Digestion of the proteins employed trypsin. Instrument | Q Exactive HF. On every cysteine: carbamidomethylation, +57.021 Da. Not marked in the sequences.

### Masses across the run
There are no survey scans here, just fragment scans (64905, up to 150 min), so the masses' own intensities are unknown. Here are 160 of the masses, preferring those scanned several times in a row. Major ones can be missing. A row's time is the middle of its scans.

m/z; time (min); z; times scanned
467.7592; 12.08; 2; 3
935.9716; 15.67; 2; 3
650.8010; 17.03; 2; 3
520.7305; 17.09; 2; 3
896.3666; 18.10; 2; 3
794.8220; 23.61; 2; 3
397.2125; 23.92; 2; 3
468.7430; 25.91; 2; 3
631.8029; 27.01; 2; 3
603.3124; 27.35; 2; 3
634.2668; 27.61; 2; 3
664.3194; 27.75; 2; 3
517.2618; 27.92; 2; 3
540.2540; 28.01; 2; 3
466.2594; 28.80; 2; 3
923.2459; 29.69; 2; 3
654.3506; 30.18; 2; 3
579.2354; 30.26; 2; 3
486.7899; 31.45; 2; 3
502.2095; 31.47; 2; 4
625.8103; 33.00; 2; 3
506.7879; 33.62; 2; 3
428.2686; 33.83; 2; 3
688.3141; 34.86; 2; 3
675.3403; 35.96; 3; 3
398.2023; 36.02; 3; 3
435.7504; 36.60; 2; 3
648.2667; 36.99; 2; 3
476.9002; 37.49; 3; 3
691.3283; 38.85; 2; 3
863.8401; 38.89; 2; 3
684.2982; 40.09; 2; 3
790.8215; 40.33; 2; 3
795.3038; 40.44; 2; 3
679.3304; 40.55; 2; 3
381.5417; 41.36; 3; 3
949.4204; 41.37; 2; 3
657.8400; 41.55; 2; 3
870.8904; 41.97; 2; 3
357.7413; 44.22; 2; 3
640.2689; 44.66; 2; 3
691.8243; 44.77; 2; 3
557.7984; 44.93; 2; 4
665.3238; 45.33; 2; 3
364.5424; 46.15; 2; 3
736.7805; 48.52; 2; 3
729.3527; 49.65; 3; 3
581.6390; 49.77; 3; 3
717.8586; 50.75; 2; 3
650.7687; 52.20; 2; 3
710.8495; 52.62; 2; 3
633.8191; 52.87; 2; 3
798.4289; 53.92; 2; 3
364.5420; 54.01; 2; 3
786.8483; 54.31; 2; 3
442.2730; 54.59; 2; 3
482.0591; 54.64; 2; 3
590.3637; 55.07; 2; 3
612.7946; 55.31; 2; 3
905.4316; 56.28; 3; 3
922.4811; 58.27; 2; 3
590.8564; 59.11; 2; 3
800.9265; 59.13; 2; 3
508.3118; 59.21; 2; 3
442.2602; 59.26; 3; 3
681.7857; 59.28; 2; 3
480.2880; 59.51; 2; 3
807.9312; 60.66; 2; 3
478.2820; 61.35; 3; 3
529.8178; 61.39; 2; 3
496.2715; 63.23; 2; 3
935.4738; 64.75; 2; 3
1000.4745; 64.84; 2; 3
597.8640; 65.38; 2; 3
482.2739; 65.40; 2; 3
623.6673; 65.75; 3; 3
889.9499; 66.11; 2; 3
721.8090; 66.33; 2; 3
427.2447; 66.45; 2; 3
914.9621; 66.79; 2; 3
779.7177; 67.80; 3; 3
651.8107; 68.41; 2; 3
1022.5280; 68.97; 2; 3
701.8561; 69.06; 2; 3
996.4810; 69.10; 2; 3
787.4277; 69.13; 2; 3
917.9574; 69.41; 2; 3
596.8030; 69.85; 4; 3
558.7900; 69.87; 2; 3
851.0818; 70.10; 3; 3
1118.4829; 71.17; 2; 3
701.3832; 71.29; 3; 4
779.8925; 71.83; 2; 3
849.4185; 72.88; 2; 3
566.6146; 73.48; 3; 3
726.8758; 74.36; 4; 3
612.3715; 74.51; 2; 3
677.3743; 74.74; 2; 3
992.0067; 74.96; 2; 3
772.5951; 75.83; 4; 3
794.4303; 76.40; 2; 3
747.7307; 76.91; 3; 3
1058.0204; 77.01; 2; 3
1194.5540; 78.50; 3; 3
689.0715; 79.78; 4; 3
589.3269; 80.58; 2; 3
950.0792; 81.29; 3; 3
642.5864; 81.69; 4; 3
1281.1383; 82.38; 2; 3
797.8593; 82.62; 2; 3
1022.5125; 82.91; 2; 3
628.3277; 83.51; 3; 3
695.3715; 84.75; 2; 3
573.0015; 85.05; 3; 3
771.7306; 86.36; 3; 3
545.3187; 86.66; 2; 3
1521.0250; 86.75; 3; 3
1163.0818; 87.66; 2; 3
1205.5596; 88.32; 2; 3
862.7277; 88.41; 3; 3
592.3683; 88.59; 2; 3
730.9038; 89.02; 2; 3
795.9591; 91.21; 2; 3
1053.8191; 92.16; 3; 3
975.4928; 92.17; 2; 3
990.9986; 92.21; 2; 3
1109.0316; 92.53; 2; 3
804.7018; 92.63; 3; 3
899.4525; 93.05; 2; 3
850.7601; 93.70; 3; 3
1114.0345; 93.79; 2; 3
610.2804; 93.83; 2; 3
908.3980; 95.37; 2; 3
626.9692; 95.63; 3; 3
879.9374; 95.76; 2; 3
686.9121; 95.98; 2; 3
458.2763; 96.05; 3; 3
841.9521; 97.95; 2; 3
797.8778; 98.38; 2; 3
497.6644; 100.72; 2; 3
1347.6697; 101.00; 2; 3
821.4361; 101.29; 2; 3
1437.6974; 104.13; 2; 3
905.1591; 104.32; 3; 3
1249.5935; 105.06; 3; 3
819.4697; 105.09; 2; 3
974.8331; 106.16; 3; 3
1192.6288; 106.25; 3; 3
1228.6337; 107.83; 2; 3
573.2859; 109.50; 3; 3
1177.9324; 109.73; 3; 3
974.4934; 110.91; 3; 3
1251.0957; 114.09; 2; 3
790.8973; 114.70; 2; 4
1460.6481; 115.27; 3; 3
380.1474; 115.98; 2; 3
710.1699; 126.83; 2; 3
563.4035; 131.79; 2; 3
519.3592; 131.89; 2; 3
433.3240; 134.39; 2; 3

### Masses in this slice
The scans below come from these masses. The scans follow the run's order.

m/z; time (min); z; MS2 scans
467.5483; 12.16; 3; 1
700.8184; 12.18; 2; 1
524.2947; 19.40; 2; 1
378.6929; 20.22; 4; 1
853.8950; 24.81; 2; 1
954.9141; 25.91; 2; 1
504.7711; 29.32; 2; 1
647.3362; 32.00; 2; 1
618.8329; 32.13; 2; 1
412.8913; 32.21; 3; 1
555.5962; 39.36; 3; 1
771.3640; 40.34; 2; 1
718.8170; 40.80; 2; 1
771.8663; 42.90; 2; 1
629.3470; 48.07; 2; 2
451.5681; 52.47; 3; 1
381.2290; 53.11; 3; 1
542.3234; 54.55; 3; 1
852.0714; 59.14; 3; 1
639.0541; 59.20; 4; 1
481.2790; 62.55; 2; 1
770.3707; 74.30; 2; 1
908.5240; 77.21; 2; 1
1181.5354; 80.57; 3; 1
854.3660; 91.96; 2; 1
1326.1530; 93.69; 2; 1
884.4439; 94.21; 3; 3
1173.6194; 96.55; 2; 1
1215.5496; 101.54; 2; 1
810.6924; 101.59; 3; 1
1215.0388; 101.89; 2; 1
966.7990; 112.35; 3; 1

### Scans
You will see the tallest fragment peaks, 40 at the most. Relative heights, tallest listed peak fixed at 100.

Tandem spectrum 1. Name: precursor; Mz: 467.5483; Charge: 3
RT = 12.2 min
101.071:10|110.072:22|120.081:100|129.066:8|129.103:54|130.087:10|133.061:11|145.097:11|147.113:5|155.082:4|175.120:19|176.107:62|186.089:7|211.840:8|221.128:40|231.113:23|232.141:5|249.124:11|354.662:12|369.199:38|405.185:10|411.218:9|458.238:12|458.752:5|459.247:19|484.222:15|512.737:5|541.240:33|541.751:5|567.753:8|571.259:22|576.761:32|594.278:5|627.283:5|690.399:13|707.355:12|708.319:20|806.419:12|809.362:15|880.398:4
Proposed sequence: FTAGGSATHSDHGR, 0.99
Annotation:
101.071:10 internal AG-CO|110.072:22 immonium H|120.081:100 immonium F|129.066:8 internal AG|129.103:54 n/a|130.087:10 n/a|133.061:11 n/a|145.097:11 n/a|147.113:5 n/a|155.082:4 n/a|175.120:19 y1|176.107:62 n/a|186.089:7 internal AGG|211.840:8 n/a|221.128:40 a2|231.113:23 b2-H2O|232.141:5 y2|249.124:11 b2|354.662:12 y6²⁺|369.199:38 y3|405.185:10 y7²⁺|411.218:9 n/a|458.238:12 n/a|458.752:5 n/a|459.247:19 n/a|484.222:15 y4|512.737:5 y10²⁺|541.240:33 y11²⁺|541.751:5 n/a|567.753:8 y12-H2O²⁺|571.259:22 y5|576.761:32 y12²⁺|594.278:5 n/a|627.283:5 y13²⁺|690.399:13 n/a|707.355:12 n/a|708.319:20 y6|806.419:12 n/a|809.362:15 y7|880.398:4 y8

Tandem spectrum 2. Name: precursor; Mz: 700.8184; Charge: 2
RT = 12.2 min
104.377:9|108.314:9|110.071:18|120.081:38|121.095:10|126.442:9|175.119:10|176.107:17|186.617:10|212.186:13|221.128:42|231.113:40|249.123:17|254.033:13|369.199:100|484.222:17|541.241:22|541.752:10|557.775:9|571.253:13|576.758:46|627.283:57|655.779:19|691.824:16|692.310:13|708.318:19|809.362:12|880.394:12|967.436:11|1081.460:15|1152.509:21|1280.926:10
The same neutral mass as scan 1, in a different charge state and at about the same time. The peaks in common include that scan's y4, y5, y6, y7, y8, y11²⁺, y12²⁺ and y13²⁺.
Proposed sequence: FTAGGSATHSDHGR, 0.99
Annotation:
104.377:9 n/a|108.314:9 n/a|110.071:18 immonium H|120.081:38 immonium F|121.095:10 n/a|126.442:9 n/a|175.119:10 y1|176.107:17 n/a|186.617:10 n/a|212.186:13 n/a|221.128:42 a2|231.113:40 b2-H2O|249.123:17 b2|254.033:13 n/a|369.199:100 y3|484.222:17 y4|541.241:22 y11²⁺|541.752:10 n/a|557.775:9 n/a|571.253:13 y5|576.758:46 y12²⁺|627.283:57 y13²⁺|655.779:19 n/a|691.824:16 precursor-H2O²⁺|692.310:13 precursor-NH3²⁺|708.318:19 y6|809.362:12 y7|880.394:12 y8|967.436:11 y9|1081.460:15 y11|1152.509:21 y12|1280.926:10 n/a

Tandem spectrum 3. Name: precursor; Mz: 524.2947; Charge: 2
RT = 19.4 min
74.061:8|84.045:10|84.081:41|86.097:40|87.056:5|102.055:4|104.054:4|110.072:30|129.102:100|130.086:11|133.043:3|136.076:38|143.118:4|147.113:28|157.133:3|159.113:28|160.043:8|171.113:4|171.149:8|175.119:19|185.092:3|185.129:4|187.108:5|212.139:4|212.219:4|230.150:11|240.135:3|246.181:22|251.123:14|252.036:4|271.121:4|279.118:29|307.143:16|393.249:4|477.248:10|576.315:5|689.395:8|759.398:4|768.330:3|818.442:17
Proposed sequence: TKELVAVCK, 0.99
Annotation:
74.061:8 a1|84.045:10 immonium E-H2O|84.081:41 immonium K-NH3|86.097:40 immonium L/I|87.056:5 n/a|102.055:4 immonium E|104.054:4 n/a|110.072:30 n/a|129.102:100 y1-H2O|130.086:11 y1-NH3|133.043:3 immonium C(cam)|136.076:38 n/a|143.118:4 n/a|147.113:28 y1|157.133:3 n/a|159.113:28 n/a|160.043:8 n/a|171.113:4 n/a|171.149:8 n/a|175.119:19 n/a|185.092:3 n/a|185.129:4 n/a|187.108:5 n/a|212.139:4 b2-H2O|212.219:4 n/a|230.150:11 b2|240.135:3 n/a|246.181:22 n/a|251.123:14 n/a|252.036:4 n/a|271.121:4 n/a|279.118:29 n/a|307.143:16 y2|393.249:4 n/a|477.248:10 y4|576.315:5 y5|689.395:8 y6|759.398:4 n/a|768.330:3 n/a|818.442:17 y7

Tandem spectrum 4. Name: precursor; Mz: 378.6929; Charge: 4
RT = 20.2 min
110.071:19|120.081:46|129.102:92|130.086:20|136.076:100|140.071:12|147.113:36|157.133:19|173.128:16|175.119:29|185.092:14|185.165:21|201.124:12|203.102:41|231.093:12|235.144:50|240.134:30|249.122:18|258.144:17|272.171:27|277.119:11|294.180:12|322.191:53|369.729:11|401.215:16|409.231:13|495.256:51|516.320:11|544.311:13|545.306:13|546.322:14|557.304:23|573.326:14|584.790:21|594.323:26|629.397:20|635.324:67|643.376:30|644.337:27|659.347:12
Proposed sequence: ITEFEEKPEHPR, 0.90
Annotation:
110.071:19 immonium H|120.081:46 immonium F|129.102:92 n/a|130.086:20 n/a|136.076:100 n/a|140.071:12 n/a|147.113:36 n/a|157.133:19 n/a|173.128:16 n/a|175.119:29 y1|185.092:14 n/a|185.165:21 n/a|201.124:12 n/a|203.102:41 n/a|231.093:12 n/a|235.144:50 n/a|240.134:30 n/a|249.122:18 n/a|258.144:17 n/a|272.171:27 y2|277.119:11 n/a|294.180:12 n/a|322.191:53 n/a|369.729:11 n/a|401.215:16 n/a|409.231:13 y3|495.256:51 n/a|516.320:11 n/a|544.311:13 n/a|545.306:13 n/a|546.322:14 n/a|557.304:23 n/a|573.326:14 n/a|584.790:21 y9²⁺|594.323:26 n/a|629.397:20 n/a|635.324:67 y5|643.376:30 n/a|644.337:27 n/a|659.347:12 n/a

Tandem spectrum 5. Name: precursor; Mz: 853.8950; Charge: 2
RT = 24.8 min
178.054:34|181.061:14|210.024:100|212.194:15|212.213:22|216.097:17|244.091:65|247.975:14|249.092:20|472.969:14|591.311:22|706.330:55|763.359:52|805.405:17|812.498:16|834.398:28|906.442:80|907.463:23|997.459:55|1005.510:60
Proposed sequence: NETNDQVTVDSANATK, 0.90
Annotation:
178.054:34 n/a|181.061:14 n/a|210.024:100 n/a|212.194:15 n/a|212.213:22 n/a|216.097:17 a2|244.091:65 b2|247.975:14 n/a|249.092:20 n/a|472.969:14 n/a|591.311:22 y6|706.330:55 y7|763.359:52 n/a|805.405:17 y8|812.498:16 n/a|834.398:28 n/a|906.442:80 y9|907.463:23 n/a|997.459:55 n/a|1005.510:60 y10

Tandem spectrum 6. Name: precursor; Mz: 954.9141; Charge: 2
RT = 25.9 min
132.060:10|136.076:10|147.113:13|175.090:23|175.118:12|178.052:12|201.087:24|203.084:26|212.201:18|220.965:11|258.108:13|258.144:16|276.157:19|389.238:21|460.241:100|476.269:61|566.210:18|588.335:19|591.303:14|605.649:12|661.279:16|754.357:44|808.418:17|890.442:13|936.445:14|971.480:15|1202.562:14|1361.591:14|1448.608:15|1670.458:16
Proposed sequence: MAEQSCETYGYKPSEK via the M+1 peak, 0.99
Annotation:
132.060:10 n/a|136.076:10 immonium Y|147.113:13 y1|175.090:23 a2|175.118:12 n/a|178.052:12 n/a|201.087:24 internal AE|203.084:26 b2|212.201:18 n/a|220.965:11 n/a|258.108:13 internal EQ|258.144:16 y2-H2O|276.157:19 y2|389.238:21 n/a|460.241:100 y4|476.269:61 n/a|566.210:18 n/a|588.335:19 y5|591.303:14 n/a|605.649:12 n/a|661.279:16 n/a|754.357:44 n/a|808.418:17 y7|890.442:13 n/a|936.445:14 n/a|971.480:15 y8|1202.562:14 n/a|1361.591:14 y11|1448.608:15 n/a|1670.458:16 n/a

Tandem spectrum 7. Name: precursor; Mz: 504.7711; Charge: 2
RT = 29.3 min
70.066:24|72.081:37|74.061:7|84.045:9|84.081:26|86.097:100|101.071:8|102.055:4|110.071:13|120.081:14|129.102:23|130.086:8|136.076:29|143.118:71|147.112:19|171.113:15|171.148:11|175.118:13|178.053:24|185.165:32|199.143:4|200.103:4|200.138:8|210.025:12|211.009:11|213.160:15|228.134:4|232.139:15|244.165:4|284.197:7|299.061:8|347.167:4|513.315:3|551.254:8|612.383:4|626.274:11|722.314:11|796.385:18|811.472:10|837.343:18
Proposed sequence: IVAVGGDYSK, 0.90
Annotation:
70.066:24 n/a|72.081:37 immonium V|74.061:7 n/a|84.045:9 n/a|84.081:26 immonium K-NH3|86.097:100 immonium L/I|101.071:8 n/a|102.055:4 n/a|110.071:13 n/a|120.081:14 n/a|129.102:23 y1-H2O|130.086:8 y1-NH3|136.076:29 immonium Y|143.118:71 internal VA-CO|147.112:19 y1|171.113:15 internal VA|171.148:11 n/a|175.118:13 n/a|178.053:24 n/a|185.165:32 a2|199.143:4 n/a|200.103:4 n/a|200.138:8 n/a|210.025:12 n/a|211.009:11 n/a|213.160:15 b2|228.134:4 internal AVG|232.139:15 n/a|244.165:4 n/a|284.197:7 b3|299.061:8 n/a|347.167:4 n/a|513.315:3 n/a|551.254:8 y5-H2O|612.383:4 n/a|626.274:11 y6|722.314:11 n/a|796.385:18 y8|811.472:10 n/a|837.343:18 n/a

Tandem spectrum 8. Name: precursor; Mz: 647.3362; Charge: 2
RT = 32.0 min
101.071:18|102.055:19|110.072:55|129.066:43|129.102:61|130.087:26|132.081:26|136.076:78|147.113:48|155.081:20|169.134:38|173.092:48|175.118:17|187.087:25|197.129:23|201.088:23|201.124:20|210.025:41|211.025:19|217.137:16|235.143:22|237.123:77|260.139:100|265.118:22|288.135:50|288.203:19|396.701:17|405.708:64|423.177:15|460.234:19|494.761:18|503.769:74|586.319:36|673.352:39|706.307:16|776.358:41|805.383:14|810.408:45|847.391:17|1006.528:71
Proposed sequence: TWPVHSPNVEK, 0.99
Annotation:
101.071:18 n/a|102.055:19 immonium E|110.072:55 immonium H|129.066:43 n/a|129.102:61 y1-H2O|130.087:26 y1-NH3|132.081:26 n/a|136.076:78 n/a|147.113:48 y1|155.081:20 n/a|169.134:38 internal PV-CO|173.092:48 n/a|175.118:17 n/a|187.087:25 n/a|197.129:23 internal PV|201.088:23 n/a|201.124:20 n/a|210.025:41 n/a|211.025:19 n/a|217.137:16 n/a|235.143:22 n/a|237.123:77 n/a|260.139:100 a2|265.118:22 n/a|288.135:50 b2|288.203:19 n/a|396.701:17 y7-H2O²⁺|405.708:64 y7²⁺|423.177:15 n/a|460.234:19 n/a|494.761:18 y9-H2O²⁺|503.769:74 y9²⁺|586.319:36 y5|673.352:39 y6|706.307:16 n/a|776.358:41 n/a|805.383:14 n/a|810.408:45 y7|847.391:17 n/a|1006.528:71 y9

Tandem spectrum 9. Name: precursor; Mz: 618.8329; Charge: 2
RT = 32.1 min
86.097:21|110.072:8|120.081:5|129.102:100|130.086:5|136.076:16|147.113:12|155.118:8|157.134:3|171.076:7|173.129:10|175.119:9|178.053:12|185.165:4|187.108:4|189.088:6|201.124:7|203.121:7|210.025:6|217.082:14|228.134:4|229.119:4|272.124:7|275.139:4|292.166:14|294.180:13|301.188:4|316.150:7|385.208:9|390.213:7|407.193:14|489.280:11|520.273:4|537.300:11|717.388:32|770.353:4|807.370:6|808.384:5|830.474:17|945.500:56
Proposed sequence: YKDIVEVTGGR, 0.99
Annotation:
86.097:21 immonium L/I|110.072:8 n/a|120.081:5 n/a|129.102:100 n/a|130.086:5 n/a|136.076:16 immonium Y|147.113:12 n/a|155.118:8 n/a|157.134:3 n/a|171.076:7 n/a|173.129:10 internal VT-CO|175.119:9 y1|178.053:12 n/a|185.165:4 n/a|187.108:4 n/a|189.088:6 n/a|201.124:7 internal VT|203.121:7 n/a|210.025:6 n/a|217.082:14 n/a|228.134:4 n/a|229.119:4 internal DI|272.124:7 n/a|275.139:4 b2-NH3|292.166:14 b2|294.180:13 n/a|301.188:4 n/a|316.150:7 n/a|385.208:9 n/a|390.213:7 y4|407.193:14 b3|489.280:11 y5|520.273:4 b4|537.300:11 y10²⁺|717.388:32 y7|770.353:4 n/a|807.370:6 n/a|808.384:5 n/a|830.474:17 y8|945.500:56 y9

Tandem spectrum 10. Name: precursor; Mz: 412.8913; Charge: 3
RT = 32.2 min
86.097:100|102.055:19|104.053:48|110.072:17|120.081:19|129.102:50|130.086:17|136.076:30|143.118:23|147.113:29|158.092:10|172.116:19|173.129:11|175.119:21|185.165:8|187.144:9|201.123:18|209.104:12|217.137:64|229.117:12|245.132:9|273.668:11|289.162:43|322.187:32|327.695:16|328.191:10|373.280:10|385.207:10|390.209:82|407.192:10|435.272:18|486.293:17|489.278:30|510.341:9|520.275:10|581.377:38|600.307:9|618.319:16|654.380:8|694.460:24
The same neutral mass as scan 9, at another charge and at about the same time. The peaks in common include scan 9's b3, b4, y1, y4 and y5.
Proposed sequence: YKDIVEVTGGR, 0.99
Annotation:
86.097:100 immonium L/I|102.055:19 immonium E|104.053:48 n/a|110.072:17 n/a|120.081:19 n/a|129.102:50 n/a|130.086:17 n/a|136.076:30 immonium Y|143.118:23 n/a|147.113:29 n/a|158.092:10 y1-NH3|172.116:19 n/a|173.129:11 n/a|175.119:21 y1|185.165:8 n/a|187.144:9 n/a|201.123:18 n/a|209.104:12 n/a|217.137:64 n/a|229.117:12 n/a|245.132:9 n/a|273.668:11 n/a|289.162:43 y3|322.187:32 n/a|327.695:16 n/a|328.191:10 n/a|373.280:10 n/a|385.207:10 n/a|390.209:82 y4|407.192:10 b3|435.272:18 n/a|486.293:17 n/a|489.278:30 y5|510.341:9 n/a|520.275:10 b4|581.377:38 n/a|600.307:9 y6-H2O|618.319:16 y6|654.380:8 n/a|694.460:24 n/a

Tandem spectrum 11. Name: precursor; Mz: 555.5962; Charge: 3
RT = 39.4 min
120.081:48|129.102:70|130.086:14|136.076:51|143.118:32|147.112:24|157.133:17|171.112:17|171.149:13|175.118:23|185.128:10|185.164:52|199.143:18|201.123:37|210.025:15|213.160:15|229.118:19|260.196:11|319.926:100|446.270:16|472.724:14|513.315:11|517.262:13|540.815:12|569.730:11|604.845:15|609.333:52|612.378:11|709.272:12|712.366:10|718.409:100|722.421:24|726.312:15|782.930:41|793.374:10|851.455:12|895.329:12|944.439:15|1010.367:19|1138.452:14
Proposed sequence: LVEAIKDADCDVCR via the M+1 peak, 0.90
Annotation:
120.081:48 n/a|129.102:70 n/a|130.086:14 n/a|136.076:51 n/a|143.118:32 n/a|147.112:24 n/a|157.133:17 n/a|171.112:17 n/a|171.149:13 n/a|175.118:23 y1|185.128:10 n/a|185.164:52 a2|199.143:18 n/a|201.123:37 n/a|210.025:15 n/a|213.160:15 b2|229.118:19 n/a|260.196:11 n/a|319.926:100 n/a|446.270:16 n/a|472.724:14 n/a|513.315:11 n/a|517.262:13 n/a|540.815:12 n/a|569.730:11 y9²⁺|604.845:15 n/a|609.333:52 n/a|612.378:11 n/a|709.272:12 y5|712.366:10 n/a|718.409:100 n/a|722.421:24 n/a|726.312:15 y12²⁺|782.930:41 n/a|793.374:10 n/a|851.455:12 n/a|895.329:12 y7|944.439:15 n/a|1010.367:19 y8|1138.452:14 y9

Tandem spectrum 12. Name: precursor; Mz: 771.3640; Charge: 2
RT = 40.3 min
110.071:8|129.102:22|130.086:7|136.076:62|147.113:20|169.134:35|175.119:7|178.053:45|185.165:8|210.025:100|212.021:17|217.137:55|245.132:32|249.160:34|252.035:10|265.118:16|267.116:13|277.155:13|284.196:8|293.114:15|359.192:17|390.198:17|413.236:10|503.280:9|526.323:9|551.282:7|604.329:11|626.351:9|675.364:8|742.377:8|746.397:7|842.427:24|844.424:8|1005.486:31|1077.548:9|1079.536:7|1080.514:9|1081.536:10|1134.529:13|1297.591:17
Proposed sequence: IMYEGSDAATINEK, 0.99
Annotation:
110.071:8 n/a|129.102:22 y1-H2O|130.086:7 y1-NH3|136.076:62 immonium Y|147.113:20 y1|169.134:35 n/a|175.119:7 n/a|178.053:45 n/a|185.165:8 n/a|210.025:100 n/a|212.021:17 n/a|217.137:55 a2|245.132:32 b2|249.160:34 n/a|252.035:10 n/a|265.118:16 n/a|267.116:13 n/a|277.155:13 n/a|284.196:8 n/a|293.114:15 n/a|359.192:17 n/a|390.198:17 y3|413.236:10 n/a|503.280:9 y4|526.323:9 n/a|551.282:7 n/a|604.329:11 y5|626.351:9 n/a|675.364:8 y6|742.377:8 n/a|746.397:7 y7|842.427:24 n/a|844.424:8 n/a|1005.486:31 y10|1077.548:9 n/a|1079.536:7 n/a|1080.514:9 n/a|1081.536:10 n/a|1134.529:13 y11|1297.591:17 y12

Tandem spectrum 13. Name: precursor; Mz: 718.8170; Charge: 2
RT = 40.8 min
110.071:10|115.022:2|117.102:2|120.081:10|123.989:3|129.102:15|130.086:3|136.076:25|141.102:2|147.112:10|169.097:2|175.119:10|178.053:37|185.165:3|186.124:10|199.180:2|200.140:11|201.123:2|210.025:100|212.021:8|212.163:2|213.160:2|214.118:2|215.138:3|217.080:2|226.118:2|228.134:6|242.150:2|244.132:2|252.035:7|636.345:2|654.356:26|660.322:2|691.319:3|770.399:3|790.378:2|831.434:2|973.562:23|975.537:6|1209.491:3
Proposed sequence: NISCGDVENCIR, 0.65; other, 0.35
Annotation:
110.071:10 n/a|115.022:2 n/a|117.102:2 n/a|120.081:10 n/a|123.989:3 n/a|129.102:15 n/a|130.086:3 n/a|136.076:25 n/a|141.102:2 n/a|147.112:10 n/a|169.097:2 n/a|175.119:10 y1|178.053:37 n/a|185.165:3 n/a|186.124:10 n/a|199.180:2 n/a|200.140:11 a2|201.123:2 n/a|210.025:100 n/a|212.021:8 n/a|212.163:2 n/a|213.160:2 n/a|214.118:2 n/a|215.138:3 n/a|217.080:2 n/a|226.118:2 n/a|228.134:6 b2|242.150:2 n/a|244.132:2 n/a|252.035:7 n/a|636.345:2 n/a|654.356:26 n/a|660.322:2 n/a|691.319:3 y5|770.399:3 n/a|790.378:2 n/a|831.434:2 n/a|973.562:23 n/a|975.537:6 n/a|1209.491:3 y10

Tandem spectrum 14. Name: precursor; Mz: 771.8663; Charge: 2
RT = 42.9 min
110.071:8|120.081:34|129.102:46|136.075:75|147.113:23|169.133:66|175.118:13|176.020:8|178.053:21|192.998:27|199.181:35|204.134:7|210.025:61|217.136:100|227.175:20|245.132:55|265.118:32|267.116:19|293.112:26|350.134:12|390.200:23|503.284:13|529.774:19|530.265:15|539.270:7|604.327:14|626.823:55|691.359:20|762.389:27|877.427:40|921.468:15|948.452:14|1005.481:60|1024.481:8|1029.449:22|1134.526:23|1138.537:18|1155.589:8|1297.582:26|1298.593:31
Proposed sequence: IMYEGSDAATINEK via the M+1 peak, 0.99
Annotation:
110.071:8 n/a|120.081:34 n/a|129.102:46 y1-H2O|136.075:75 immonium Y|147.113:23 y1|169.133:66 n/a|175.118:13 n/a|176.020:8 n/a|178.053:21 n/a|192.998:27 n/a|199.181:35 n/a|204.134:7 n/a|210.025:61 n/a|217.136:100 a2|227.175:20 n/a|245.132:55 b2|265.118:32 n/a|267.116:19 n/a|293.112:26 n/a|350.134:12 internal YEG|390.200:23 y3|503.284:13 y4|529.774:19 n/a|530.265:15 n/a|539.270:7 n/a|604.327:14 y5|626.823:55 n/a|691.359:20 n/a|762.389:27 n/a|877.427:40 n/a|921.468:15 n/a|948.452:14 y9|1005.481:60 y10|1024.481:8 n/a|1029.449:22 n/a|1134.526:23 y11|1138.537:18 n/a|1155.589:8 n/a|1297.582:26 y12|1298.593:31 y12 iso1

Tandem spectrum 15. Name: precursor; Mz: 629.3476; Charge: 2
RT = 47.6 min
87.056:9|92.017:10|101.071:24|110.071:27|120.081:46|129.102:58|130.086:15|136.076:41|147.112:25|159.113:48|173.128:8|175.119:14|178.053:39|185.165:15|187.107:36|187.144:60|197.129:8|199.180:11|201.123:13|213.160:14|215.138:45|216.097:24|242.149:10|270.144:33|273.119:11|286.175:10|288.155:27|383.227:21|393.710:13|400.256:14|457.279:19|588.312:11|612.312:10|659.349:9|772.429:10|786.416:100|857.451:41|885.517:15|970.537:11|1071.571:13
Proposed sequence: SVTLAPTMGPGVK, 0.99
Annotation:
87.056:9 n/a|92.017:10 n/a|101.071:24 n/a|110.071:27 n/a|120.081:46 n/a|129.102:58 y1-H2O|130.086:15 y1-NH3|136.076:41 n/a|147.112:25 y1|159.113:48 a2|173.128:8 internal VT-CO|175.119:14 n/a|178.053:39 n/a|185.165:15 n/a|187.107:36 b2|187.144:60 internal TL-CO|197.129:8 internal TL-H2O|199.180:11 n/a|201.123:13 internal VT|213.160:14 n/a|215.138:45 internal TL|216.097:24 n/a|242.149:10 n/a|270.144:33 b3-H2O|273.119:11 n/a|286.175:10 y3-NH3|288.155:27 b3|383.227:21 b4-H2O|393.710:13 y8²⁺|400.256:14 y4|457.279:19 y5|588.312:11 y6|612.312:10 n/a|659.349:9 n/a|772.429:10 n/a|786.416:100 y8|857.451:41 y9|885.517:15 n/a|970.537:11 y10|1071.571:13 n/a

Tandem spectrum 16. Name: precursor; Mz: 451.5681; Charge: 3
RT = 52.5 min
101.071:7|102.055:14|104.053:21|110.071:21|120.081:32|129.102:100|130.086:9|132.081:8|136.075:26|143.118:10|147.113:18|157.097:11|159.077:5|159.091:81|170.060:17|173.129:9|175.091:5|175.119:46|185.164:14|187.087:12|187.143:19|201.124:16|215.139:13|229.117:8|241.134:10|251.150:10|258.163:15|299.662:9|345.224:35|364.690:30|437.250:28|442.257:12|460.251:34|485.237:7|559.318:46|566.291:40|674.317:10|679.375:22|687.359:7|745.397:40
Proposed sequence: IDKDAMLEYVR, 0.99
Annotation:
101.071:7 n/a|102.055:14 immonium E|104.053:21 immonium M|110.071:21 n/a|120.081:32 n/a|129.102:100 n/a|130.086:9 n/a|132.081:8 n/a|136.075:26 immonium Y|143.118:10 n/a|147.113:18 n/a|157.097:11 n/a|159.077:5 n/a|159.091:81 n/a|170.060:17 n/a|173.129:9 n/a|175.091:5 n/a|175.119:46 y1|185.164:14 n/a|187.087:12 n/a|187.143:19 n/a|201.124:16 a2|215.139:13 n/a|229.117:8 b2|241.134:10 n/a|251.150:10 n/a|258.163:15 n/a|299.662:9 n/a|345.224:35 n/a|364.690:30 n/a|437.250:28 y3|442.257:12 n/a|460.251:34 n/a|485.237:7 n/a|559.318:46 n/a|566.291:40 y4|674.317:10 b6|679.375:22 y5|687.359:7 n/a|745.397:40 n/a

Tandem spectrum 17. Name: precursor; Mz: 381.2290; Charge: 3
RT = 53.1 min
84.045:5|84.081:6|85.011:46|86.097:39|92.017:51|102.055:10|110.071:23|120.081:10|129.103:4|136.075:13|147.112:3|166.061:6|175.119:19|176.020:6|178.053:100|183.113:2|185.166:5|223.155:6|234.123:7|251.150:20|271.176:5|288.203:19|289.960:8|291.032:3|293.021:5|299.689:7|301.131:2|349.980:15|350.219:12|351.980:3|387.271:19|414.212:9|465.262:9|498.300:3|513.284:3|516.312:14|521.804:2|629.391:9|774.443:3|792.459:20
Proposed sequence: VLHYLEVLR, 0.99
Annotation:
84.045:5 immonium E-H2O|84.081:6 n/a|85.011:46 n/a|86.097:39 immonium L/I|92.017:51 n/a|102.055:10 immonium E|110.071:23 immonium H|120.081:10 n/a|129.103:4 n/a|136.075:13 immonium Y|147.112:3 n/a|166.061:6 n/a|175.119:19 y1|176.020:6 n/a|178.053:100 n/a|183.113:2 n/a|185.166:5 a2|223.155:6 n/a|234.123:7 n/a|251.150:20 n/a|271.176:5 y2-NH3|288.203:19 y2|289.960:8 n/a|291.032:3 n/a|293.021:5 n/a|299.689:7 n/a|301.131:2 n/a|349.980:15 n/a|350.219:12 b3|351.980:3 n/a|387.271:19 y3|414.212:9 internal LHY|465.262:9 y7²⁺|498.300:3 y4-H2O|513.284:3 b4|516.312:14 y4|521.804:2 y8²⁺|629.391:9 y5|774.443:3 y6-H2O|792.459:20 y6

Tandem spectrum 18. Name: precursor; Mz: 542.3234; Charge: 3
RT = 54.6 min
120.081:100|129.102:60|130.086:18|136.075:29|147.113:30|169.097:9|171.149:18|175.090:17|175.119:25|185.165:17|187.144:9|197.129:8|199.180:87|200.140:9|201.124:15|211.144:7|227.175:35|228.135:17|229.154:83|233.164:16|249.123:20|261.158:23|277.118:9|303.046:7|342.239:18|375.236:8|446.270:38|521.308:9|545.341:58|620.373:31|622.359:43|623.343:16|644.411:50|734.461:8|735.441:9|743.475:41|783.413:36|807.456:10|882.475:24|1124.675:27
Proposed sequence: MAGLKPNAVVVVATVR, 0.99
Annotation:
120.081:100 n/a|129.102:60 n/a|130.086:18 n/a|136.075:29 n/a|147.113:30 n/a|169.097:9 n/a|171.149:18 n/a|175.090:17 a2|175.119:25 y1|185.165:17 n/a|187.144:9 n/a|197.129:8 n/a|199.180:87 n/a|200.140:9 n/a|201.124:15 n/a|211.144:7 n/a|227.175:35 n/a|228.135:17 n/a|229.154:83 n/a|233.164:16 n/a|249.123:20 n/a|261.158:23 n/a|277.118:9 n/a|303.046:7 n/a|342.239:18 n/a|375.236:8 y3|446.270:38 y4|521.308:9 n/a|545.341:58 y5|620.373:31 n/a|622.359:43 n/a|623.343:16 n/a|644.411:50 y6|734.461:8 n/a|735.441:9 n/a|743.475:41 y7|783.413:36 b8|807.456:10 n/a|882.475:24 b9|1124.675:27 y11

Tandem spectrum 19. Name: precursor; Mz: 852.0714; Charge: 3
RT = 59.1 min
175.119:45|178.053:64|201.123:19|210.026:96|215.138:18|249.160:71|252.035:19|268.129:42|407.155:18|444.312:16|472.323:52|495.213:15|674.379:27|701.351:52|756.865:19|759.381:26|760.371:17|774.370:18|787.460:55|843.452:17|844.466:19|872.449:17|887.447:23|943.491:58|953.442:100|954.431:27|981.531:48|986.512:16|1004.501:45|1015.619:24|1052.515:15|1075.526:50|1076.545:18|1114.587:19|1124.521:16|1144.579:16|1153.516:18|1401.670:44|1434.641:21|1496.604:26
Proposed sequence: YIDGAKPYDEPCYGHLSDAIIR via the M+1 peak, 0.90
Annotation:
175.119:45 y1|178.053:64 n/a|201.123:19 n/a|210.026:96 n/a|215.138:18 n/a|249.160:71 a2|252.035:19 n/a|268.129:42 n/a|407.155:18 n/a|444.312:16 n/a|472.323:52 y4|495.213:15 n/a|674.379:27 y6|701.351:52 y12²⁺|756.865:19 y13-H2O²⁺|759.381:26 n/a|760.371:17 n/a|774.370:18 n/a|787.460:55 y7|843.452:17 n/a|844.466:19 n/a|872.449:17 n/a|887.447:23 n/a|943.491:58 n/a|953.442:100 y16²⁺|954.431:27 n/a|981.531:48 y9|986.512:16 n/a|1004.501:45 n/a|1015.619:24 n/a|1052.515:15 n/a|1075.526:50 n/a|1076.545:18 n/a|1114.587:19 n/a|1124.521:16 b20-H2O²⁺|1144.579:16 n/a|1153.516:18 n/a|1401.670:44 y12|1434.641:21 n/a|1496.604:26 n/a

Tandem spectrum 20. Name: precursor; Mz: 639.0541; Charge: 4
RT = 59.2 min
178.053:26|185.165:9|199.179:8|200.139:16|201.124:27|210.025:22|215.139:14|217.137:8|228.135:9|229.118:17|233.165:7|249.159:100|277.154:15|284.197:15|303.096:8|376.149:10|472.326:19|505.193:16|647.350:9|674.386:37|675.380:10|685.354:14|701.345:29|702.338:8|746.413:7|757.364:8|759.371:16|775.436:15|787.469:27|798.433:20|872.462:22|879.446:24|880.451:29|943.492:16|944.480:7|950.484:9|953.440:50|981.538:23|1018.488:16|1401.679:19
Proposed sequence: YIDGAKPYDEPCYGHLSDAIIR, 0.90
Annotation:
178.053:26 n/a|185.165:9 n/a|199.179:8 n/a|200.139:16 internal AK|201.124:27 internal LS|210.025:22 n/a|215.139:14 n/a|217.137:8 n/a|228.135:9 n/a|229.118:17 internal ID|233.165:7 n/a|249.159:100 a2|277.154:15 b2|284.197:15 n/a|303.096:8 n/a|376.149:10 internal PYD|472.326:19 y4|505.193:16 internal PYDE|647.350:9 n/a|674.386:37 y6|675.380:10 n/a|685.354:14 n/a|701.345:29 y12²⁺|702.338:8 y18³⁺|746.413:7 n/a|757.364:8 y13-NH3²⁺|759.371:16 n/a|775.436:15 n/a|787.469:27 y7|798.433:20 n/a|872.462:22 n/a|879.446:24 n/a|880.451:29 n/a|943.492:16 n/a|944.480:7 n/a|950.484:9 n/a|953.440:50 y16²⁺|981.538:23 y9|1018.488:16 n/a|1401.679:19 y12

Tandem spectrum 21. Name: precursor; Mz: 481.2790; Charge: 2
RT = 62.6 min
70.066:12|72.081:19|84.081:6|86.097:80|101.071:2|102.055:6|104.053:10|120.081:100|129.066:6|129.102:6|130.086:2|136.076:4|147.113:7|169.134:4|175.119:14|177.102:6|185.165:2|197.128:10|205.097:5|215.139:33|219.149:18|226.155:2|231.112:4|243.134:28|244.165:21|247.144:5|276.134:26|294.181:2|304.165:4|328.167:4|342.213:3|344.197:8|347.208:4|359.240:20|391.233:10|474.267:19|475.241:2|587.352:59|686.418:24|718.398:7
Proposed sequence: AGFVLDAIR, 0.99
Annotation:
70.066:12 n/a|72.081:19 immonium V|84.081:6 n/a|86.097:80 immonium L/I|101.071:2 a2|102.055:6 n/a|104.053:10 n/a|120.081:100 immonium F|129.066:6 b2|129.102:6 n/a|130.086:2 n/a|136.076:4 n/a|147.113:7 n/a|169.134:4 n/a|175.119:14 y1|177.102:6 internal GF-CO|185.165:2 n/a|197.128:10 n/a|205.097:5 internal GF|215.139:33 n/a|219.149:18 internal FV-CO|226.155:2 n/a|231.112:4 n/a|243.134:28 n/a|244.165:21 n/a|247.144:5 internal FV|276.134:26 b3|294.181:2 y5²⁺|304.165:4 internal GFV|328.167:4 n/a|342.213:3 y3-NH3|344.197:8 n/a|347.208:4 n/a|359.240:20 y3|391.233:10 n/a|474.267:19 y4|475.241:2 n/a|587.352:59 y5|686.418:24 y6|718.398:7 n/a

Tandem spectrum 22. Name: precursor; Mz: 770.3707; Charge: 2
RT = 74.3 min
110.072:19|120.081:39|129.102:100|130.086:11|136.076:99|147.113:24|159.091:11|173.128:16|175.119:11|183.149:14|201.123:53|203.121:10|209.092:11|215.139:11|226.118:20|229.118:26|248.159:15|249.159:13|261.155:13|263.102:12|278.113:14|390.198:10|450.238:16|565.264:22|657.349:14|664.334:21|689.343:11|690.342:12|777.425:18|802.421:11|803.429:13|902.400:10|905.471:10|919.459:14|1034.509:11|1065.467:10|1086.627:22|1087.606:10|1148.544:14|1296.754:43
Proposed sequence: DLYNEQIVDAMTK, 0.99
Annotation:
110.072:19 n/a|120.081:39 n/a|129.102:100 y1-H2O|130.086:11 y1-NH3|136.076:99 immonium Y|147.113:24 y1|159.091:11 n/a|173.128:16 n/a|175.119:11 n/a|183.149:14 n/a|201.123:53 a2|203.121:10 n/a|209.092:11 n/a|215.139:11 n/a|226.118:20 n/a|229.118:26 b2|248.159:15 y2|249.159:13 n/a|261.155:13 n/a|263.102:12 n/a|278.113:14 internal YN|390.198:10 n/a|450.238:16 y4|565.264:22 y5|657.349:14 n/a|664.334:21 y6|689.343:11 n/a|690.342:12 n/a|777.425:18 y7|802.421:11 n/a|803.429:13 n/a|902.400:10 n/a|905.471:10 y8|919.459:14 n/a|1034.509:11 y9|1065.467:10 n/a|1086.627:22 n/a|1087.606:10 n/a|1148.544:14 y10|1296.754:43 n/a

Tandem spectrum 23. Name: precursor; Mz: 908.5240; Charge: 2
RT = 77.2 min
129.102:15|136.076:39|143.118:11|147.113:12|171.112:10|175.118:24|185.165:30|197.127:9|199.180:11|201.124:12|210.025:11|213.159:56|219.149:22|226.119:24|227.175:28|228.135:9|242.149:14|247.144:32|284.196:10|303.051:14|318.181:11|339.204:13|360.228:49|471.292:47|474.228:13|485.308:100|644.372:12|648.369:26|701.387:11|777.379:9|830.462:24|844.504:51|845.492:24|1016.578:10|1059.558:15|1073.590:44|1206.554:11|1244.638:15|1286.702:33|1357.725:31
Proposed sequence: IVFVAGGVGTAPVYPQLK, 0.99
Annotation:
129.102:15 y1-H2O|136.076:39 immonium Y|143.118:11 internal VA-CO|147.113:12 y1|171.112:10 internal VA|175.118:24 n/a|185.165:30 a2|197.127:9 internal PV|199.180:11 n/a|201.124:12 n/a|210.025:11 n/a|213.159:56 b2|219.149:22 internal VF-CO|226.119:24 internal PQ|227.175:28 n/a|228.135:9 internal VAG|242.149:14 internal QL|247.144:32 internal VF|284.196:10 n/a|303.051:14 n/a|318.181:11 internal FVA|339.204:13 internal PQL|360.228:49 b3|471.292:47 n/a|474.228:13 n/a|485.308:100 y4|644.372:12 b7|648.369:26 y5|701.387:11 n/a|777.379:9 n/a|830.462:24 n/a|844.504:51 y7|845.492:24 n/a|1016.578:10 y9|1059.558:15 n/a|1073.590:44 y10|1206.554:11 n/a|1244.638:15 n/a|1286.702:33 y13|1357.725:31 y14

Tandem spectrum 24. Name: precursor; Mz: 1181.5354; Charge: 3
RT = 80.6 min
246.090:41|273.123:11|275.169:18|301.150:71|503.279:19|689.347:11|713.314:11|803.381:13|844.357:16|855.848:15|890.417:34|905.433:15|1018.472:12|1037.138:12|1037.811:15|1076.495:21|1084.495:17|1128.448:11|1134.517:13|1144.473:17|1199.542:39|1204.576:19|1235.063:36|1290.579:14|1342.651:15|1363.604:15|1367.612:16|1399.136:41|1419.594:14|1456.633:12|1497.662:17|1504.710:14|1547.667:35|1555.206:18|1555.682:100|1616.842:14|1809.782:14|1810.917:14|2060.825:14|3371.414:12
Proposed sequence: SVMNPTDAEQAMVDQDALKEYQ[Deamidated]WSNADVEGAK via the M+1 peak, 0.60; SVMNPTDAEQAMVDQ[Deamidated]DALKEYQWSNADVEGAK via the M+1 peak, 0.30
Annotation for the first candidate:
246.090:41 internal MN|273.123:11 n/a|275.169:18 y3|301.150:71 y6-NH3²⁺|503.279:19 y5|689.347:11 y7|713.314:11 n/a|803.381:13 y8|844.357:16 n/a|855.848:15 n/a|890.417:34 y9|905.433:15 y16²⁺|1018.472:12 y18-NH3²⁺|1037.138:12 n/a|1037.811:15 n/a|1076.495:21 y10|1084.495:17 y19²⁺|1128.448:11 n/a|1134.517:13 n/a|1144.473:17 b11|1199.542:39 y21²⁺|1204.576:19 n/a|1235.063:36 y22²⁺|1290.579:14 y23-NH3²⁺|1342.651:15 n/a|1363.604:15 y24²⁺|1367.612:16 n/a|1399.136:41 y25²⁺|1419.594:14 n/a|1456.633:12 y26²⁺|1497.662:17 y13|1504.710:14 n/a|1547.667:35 n/a|1555.206:18 n/a|1555.682:100 y28²⁺|1616.842:14 n/a|1809.782:14 n/a|1810.917:14 n/a|2060.825:14 n/a|3371.414:12 n/a

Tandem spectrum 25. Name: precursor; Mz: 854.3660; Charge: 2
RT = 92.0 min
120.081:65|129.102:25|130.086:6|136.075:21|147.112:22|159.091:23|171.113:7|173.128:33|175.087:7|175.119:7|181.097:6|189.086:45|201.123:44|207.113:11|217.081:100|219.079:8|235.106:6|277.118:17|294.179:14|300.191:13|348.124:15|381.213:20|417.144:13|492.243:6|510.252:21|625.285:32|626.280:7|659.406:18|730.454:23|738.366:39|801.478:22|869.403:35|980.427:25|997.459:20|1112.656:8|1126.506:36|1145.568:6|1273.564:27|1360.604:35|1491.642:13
Proposed sequence: SEMSFEQMLDESFK, 0.99
Annotation:
120.081:65 immonium F|129.102:25 y1-H2O|130.086:6 y1-NH3|136.075:21 n/a|147.112:22 y1|159.091:23 n/a|171.113:7 n/a|173.128:33 n/a|175.087:7 n/a|175.119:7 n/a|181.097:6 n/a|189.086:45 a2|201.123:44 n/a|207.113:11 internal SF-CO|217.081:100 b2|219.079:8 internal MS|235.106:6 internal SF|277.118:17 internal FE|294.179:14 y2|300.191:13 n/a|348.124:15 b3|381.213:20 y3|417.144:13 b4-H2O|492.243:6 y4-H2O|510.252:21 y4|625.285:32 y5|626.280:7 n/a|659.406:18 n/a|730.454:23 n/a|738.366:39 y6|801.478:22 n/a|869.403:35 y7|980.427:25 y8-NH3|997.459:20 y8|1112.656:8 n/a|1126.506:36 y9|1145.568:6 n/a|1273.564:27 y10|1360.604:35 y11|1491.642:13 y12

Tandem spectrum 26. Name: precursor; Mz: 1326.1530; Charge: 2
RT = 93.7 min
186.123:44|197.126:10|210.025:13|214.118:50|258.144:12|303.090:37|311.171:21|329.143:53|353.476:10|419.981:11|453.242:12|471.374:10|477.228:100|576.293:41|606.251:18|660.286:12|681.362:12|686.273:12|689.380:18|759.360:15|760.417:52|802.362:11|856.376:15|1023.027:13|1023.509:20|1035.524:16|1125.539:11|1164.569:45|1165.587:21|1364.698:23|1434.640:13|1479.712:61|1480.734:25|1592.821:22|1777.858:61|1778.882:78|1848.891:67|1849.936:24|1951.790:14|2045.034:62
Proposed sequence: NVDYNPVAGQIDSIEFQALVSNEK via the M+1 peak, 0.98
Annotation:
186.123:44 a2|197.126:10 internal PV|210.025:13 n/a|214.118:50 b2|258.144:12 y2-H2O|303.090:37 n/a|311.171:21 internal NPV|329.143:53 b3|353.476:10 n/a|419.981:11 n/a|453.242:12 internal PVAGQ|471.374:10 n/a|477.228:100 y4|576.293:41 y5|606.251:18 b5|660.286:12 n/a|681.362:12 n/a|686.273:12 b6-NH3|689.380:18 y6|759.360:15 n/a|760.417:52 y7|802.362:11 b7|856.376:15 b8-NH3|1023.027:13 y19²⁺|1023.509:20 n/a|1035.524:16 y9|1125.539:11 n/a|1164.569:45 y10|1165.587:21 n/a|1364.698:23 y12|1434.640:13 n/a|1479.712:61 y13|1480.734:25 n/a|1592.821:22 y14|1777.858:61 y16|1778.882:78 n/a|1848.891:67 y17|1849.936:24 n/a|1951.790:14 n/a|2045.034:62 y19

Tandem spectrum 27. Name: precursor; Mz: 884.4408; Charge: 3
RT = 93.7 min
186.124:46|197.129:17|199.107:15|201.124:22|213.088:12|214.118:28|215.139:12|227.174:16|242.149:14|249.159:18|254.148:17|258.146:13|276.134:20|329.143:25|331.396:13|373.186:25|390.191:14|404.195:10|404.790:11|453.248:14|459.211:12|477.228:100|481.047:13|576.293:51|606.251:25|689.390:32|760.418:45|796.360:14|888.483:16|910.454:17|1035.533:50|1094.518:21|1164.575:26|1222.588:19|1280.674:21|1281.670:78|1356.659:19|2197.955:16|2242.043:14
Proposed sequence: NVDYNPVAGQIDSIEFQALVSNEK via the M+1 peak, 0.90
Annotation:
186.124:46 a2|197.129:17 internal PV|199.107:15 n/a|201.124:22 internal SI|213.088:12 n/a|214.118:28 b2|215.139:12 n/a|227.174:16 n/a|242.149:14 internal QI|249.159:18 n/a|254.148:17 n/a|258.146:13 y2-H2O|276.134:20 internal FQ|329.143:25 b3|331.396:13 n/a|373.186:25 n/a|390.191:14 y3|404.195:10 n/a|404.790:11 n/a|453.248:14 n/a|459.211:12 y4-H2O|477.228:100 y4|481.047:13 n/a|576.293:51 y5|606.251:25 b5|689.390:32 y6|760.418:45 y7|796.360:14 n/a|888.483:16 y8|910.454:17 n/a|1035.533:50 y9|1094.518:21 n/a|1164.575:26 y10|1222.588:19 n/a|1280.674:21 n/a|1281.670:78 n/a|1356.659:19 n/a|2197.955:16 n/a|2242.043:14 n/a

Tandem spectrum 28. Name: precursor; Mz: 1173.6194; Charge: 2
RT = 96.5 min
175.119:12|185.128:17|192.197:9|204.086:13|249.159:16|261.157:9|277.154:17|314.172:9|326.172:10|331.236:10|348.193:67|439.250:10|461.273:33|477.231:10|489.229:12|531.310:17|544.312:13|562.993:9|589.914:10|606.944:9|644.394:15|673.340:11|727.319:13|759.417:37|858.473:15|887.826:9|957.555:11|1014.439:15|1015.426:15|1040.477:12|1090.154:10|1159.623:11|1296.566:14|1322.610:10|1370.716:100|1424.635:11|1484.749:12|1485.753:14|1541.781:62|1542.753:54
Proposed sequence: AIYIETLGNPNSDVVDIEALAK via the M+1 peak, 0.98
Annotation:
175.119:12 n/a|185.128:17 b2|192.197:9 n/a|204.086:13 n/a|249.159:16 internal IY-CO|261.157:9 n/a|277.154:17 internal IY|314.172:9 internal DVV|326.172:10 n/a|331.236:10 y3|348.193:67 b3|439.250:10 n/a|461.273:33 b4|477.231:10 n/a|489.229:12 n/a|531.310:17 y5|544.312:13 n/a|562.993:9 n/a|589.914:10 n/a|606.944:9 n/a|644.394:15 y6|673.340:11 n/a|727.319:13 n/a|759.417:37 y7|858.473:15 n/a|887.826:9 n/a|957.555:11 y9|1014.439:15 n/a|1015.426:15 n/a|1040.477:12 n/a|1090.154:10 n/a|1159.623:11 y11|1296.566:14 n/a|1322.610:10 n/a|1370.716:100 y13|1424.635:11 n/a|1484.749:12 y14|1485.753:14 y14 iso1|1541.781:62 y15|1542.753:54 n/a

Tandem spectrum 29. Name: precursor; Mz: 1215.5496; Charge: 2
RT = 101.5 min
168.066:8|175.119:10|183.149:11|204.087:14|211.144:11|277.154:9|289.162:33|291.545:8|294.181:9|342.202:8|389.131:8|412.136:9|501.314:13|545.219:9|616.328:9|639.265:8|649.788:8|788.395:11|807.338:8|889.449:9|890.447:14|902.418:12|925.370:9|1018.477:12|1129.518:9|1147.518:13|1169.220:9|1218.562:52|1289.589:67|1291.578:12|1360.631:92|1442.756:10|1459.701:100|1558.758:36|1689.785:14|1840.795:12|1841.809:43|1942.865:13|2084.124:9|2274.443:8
Proposed sequence: YFDGPCMVVAAAEETGDDLVGGR via the M+1 peak, 0.99
Annotation:
168.066:8 n/a|175.119:10 y1|183.149:11 n/a|204.087:14 n/a|211.144:11 n/a|277.154:9 n/a|289.162:33 y3|291.545:8 n/a|294.181:9 n/a|342.202:8 n/a|389.131:8 internal PCM|412.136:9 n/a|501.314:13 y5|545.219:9 n/a|616.328:9 n/a|639.265:8 n/a|649.788:8 n/a|788.395:11 y8|807.338:8 n/a|889.449:9 y9|890.447:14 y9 iso1|902.418:12 n/a|925.370:9 n/a|1018.477:12 y10|1129.518:9 y11-H2O|1147.518:13 y11|1169.220:9 n/a|1218.562:52 y12|1289.589:67 y13|1291.578:12 n/a|1360.631:92 y14|1442.756:10 n/a|1459.701:100 y15|1558.758:36 y16|1689.785:14 y17|1840.795:12 n/a|1841.809:43 n/a|1942.865:13 n/a|2084.124:9 n/a|2274.443:8 n/a

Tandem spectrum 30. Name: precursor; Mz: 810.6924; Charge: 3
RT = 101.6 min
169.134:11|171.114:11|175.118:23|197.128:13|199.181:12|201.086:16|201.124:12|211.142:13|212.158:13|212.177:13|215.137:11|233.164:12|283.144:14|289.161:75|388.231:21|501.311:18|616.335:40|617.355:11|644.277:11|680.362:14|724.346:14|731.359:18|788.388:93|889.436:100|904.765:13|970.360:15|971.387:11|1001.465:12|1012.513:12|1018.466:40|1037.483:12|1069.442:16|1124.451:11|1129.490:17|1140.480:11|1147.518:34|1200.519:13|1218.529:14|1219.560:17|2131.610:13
Proposed sequence: YFDGPCMVVAAAEETGDDLVGGR via the M+1 peak, 0.99
Annotation:
169.134:11 n/a|171.114:11 internal VA|175.118:23 y1|197.128:13 n/a|199.181:12 n/a|201.086:16 internal AE|201.124:12 n/a|211.142:13 n/a|212.158:13 n/a|212.177:13 n/a|215.137:11 n/a|233.164:12 n/a|283.144:14 a2|289.161:75 y3|388.231:21 y4|501.311:18 y5|616.335:40 y6|617.355:11 n/a|644.277:11 n/a|680.362:14 n/a|724.346:14 n/a|731.359:18 y7|788.388:93 y8|889.436:100 y9|904.765:13 n/a|970.360:15 b8|971.387:11 n/a|1001.465:12 y10-NH3|1012.513:12 n/a|1018.466:40 y10|1037.483:12 n/a|1069.442:16 b9|1124.451:11 n/a|1129.490:17 y11-H2O|1140.480:11 b10|1147.518:34 y11|1200.519:13 n/a|1218.529:14 n/a|1219.560:17 n/a|2131.610:13 n/a

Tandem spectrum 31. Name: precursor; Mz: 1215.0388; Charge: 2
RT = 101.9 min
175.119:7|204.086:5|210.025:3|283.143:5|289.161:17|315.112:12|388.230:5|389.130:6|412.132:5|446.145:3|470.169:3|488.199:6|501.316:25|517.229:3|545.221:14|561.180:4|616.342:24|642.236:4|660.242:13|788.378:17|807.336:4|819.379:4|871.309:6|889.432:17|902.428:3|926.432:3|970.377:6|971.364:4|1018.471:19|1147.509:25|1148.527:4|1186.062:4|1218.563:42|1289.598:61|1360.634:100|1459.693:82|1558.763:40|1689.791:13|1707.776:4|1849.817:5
Proposed sequence: YFDGPCMVVAAAEETGDDLVGGR, 0.99
Annotation:
175.119:7 y1|204.086:5 n/a|210.025:3 n/a|283.143:5 a2|289.161:17 y3|315.112:12 internal GPC|388.230:5 y4|389.130:6 internal PCM|412.132:5 n/a|446.145:3 n/a|470.169:3 n/a|488.199:6 internal PCMV|501.316:25 y5|517.229:3 n/a|545.221:14 n/a|561.180:4 n/a|616.342:24 y6|642.236:4 n/a|660.242:13 n/a|788.378:17 y8|807.336:4 n/a|819.379:4 n/a|871.309:6 b7|889.432:17 y9|902.428:3 n/a|926.432:3 n/a|970.377:6 b8|971.364:4 n/a|1018.471:19 y10|1147.509:25 y11|1148.527:4 n/a|1186.062:4 n/a|1218.563:42 y12|1289.598:61 y13|1360.634:100 y14|1459.693:82 y15|1558.763:40 y16|1689.791:13 y17|1707.776:4 n/a|1849.817:5 y18

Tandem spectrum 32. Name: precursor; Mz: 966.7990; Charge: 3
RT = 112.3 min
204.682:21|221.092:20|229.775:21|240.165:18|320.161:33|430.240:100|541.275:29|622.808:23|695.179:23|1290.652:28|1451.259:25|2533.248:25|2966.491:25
Proposed sequence: GYVAQVAEQAMDTTAADVEGFLAEPWK via the M+1 peak, 0.60; other, 0.40
Annotation:
204.682:21 n/a|221.092:20 b2|229.775:21 n/a|240.165:18 n/a|320.161:33 b3|430.240:100 y3|541.275:29 y4-H2O|622.808:23 n/a|695.179:23 n/a|1290.652:28 y11|1451.259:25 n/a|2533.248:25 n/a|2966.491:25 n/a

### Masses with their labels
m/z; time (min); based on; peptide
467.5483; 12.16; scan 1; FTAGGSATHSDHGR
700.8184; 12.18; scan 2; FTAGGSATHSDHGR
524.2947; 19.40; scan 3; TKELVAVCK
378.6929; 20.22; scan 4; ITEFEEKPEHPR
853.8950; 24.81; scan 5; NETNDQVTVDSANATK
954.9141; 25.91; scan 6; MAEQSCETYGYKPSEK via the M+1 peak
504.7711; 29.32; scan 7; IVAVGGDYSK
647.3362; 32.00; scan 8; TWPVHSPNVEK
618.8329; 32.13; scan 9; YKDIVEVTGGR
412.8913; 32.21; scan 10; YKDIVEVTGGR
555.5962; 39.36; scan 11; LVEAIKDADCDVCR via the M+1 peak
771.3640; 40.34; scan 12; IMYEGSDAATINEK
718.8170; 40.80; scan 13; NISCGDVENCIR (uncertain)
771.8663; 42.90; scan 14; IMYEGSDAATINEK via the M+1 peak
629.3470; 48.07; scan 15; SVTLAPTMGPGVK
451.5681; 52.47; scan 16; IDKDAMLEYVR
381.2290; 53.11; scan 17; VLHYLEVLR
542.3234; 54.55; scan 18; MAGLKPNAVVVVATVR
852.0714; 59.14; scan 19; YIDGAKPYDEPCYGHLSDAIIR via the M+1 peak
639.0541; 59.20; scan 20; YIDGAKPYDEPCYGHLSDAIIR
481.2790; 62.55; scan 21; AGFVLDAIR
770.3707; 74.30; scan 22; DLYNEQIVDAMTK
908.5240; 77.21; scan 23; IVFVAGGVGTAPVYPQLK
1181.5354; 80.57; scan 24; SVMNPTDAEQAMVDQDALKEYQ[Deamidated]WSNADVEGAK via the M+1 peak (uncertain)
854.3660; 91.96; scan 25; SEMSFEQMLDESFK
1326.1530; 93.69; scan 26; NVDYNPVAGQIDSIEFQALVSNEK via the M+1 peak
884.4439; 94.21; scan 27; NVDYNPVAGQIDSIEFQALVSNEK via the M+1 peak
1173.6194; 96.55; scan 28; AIYIETLGNPNSDVVDIEALAK via the M+1 peak
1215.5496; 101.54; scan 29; YFDGPCMVVAAAEETGDDLVGGR via the M+1 peak
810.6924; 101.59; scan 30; YFDGPCMVVAAAEETGDDLVGGR via the M+1 peak
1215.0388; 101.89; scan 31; YFDGPCMVVAAAEETGDDLVGGR
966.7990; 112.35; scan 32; GYVAQVAEQAMDTTAADVEGFLAEPWK via the M+1 peak (uncertain)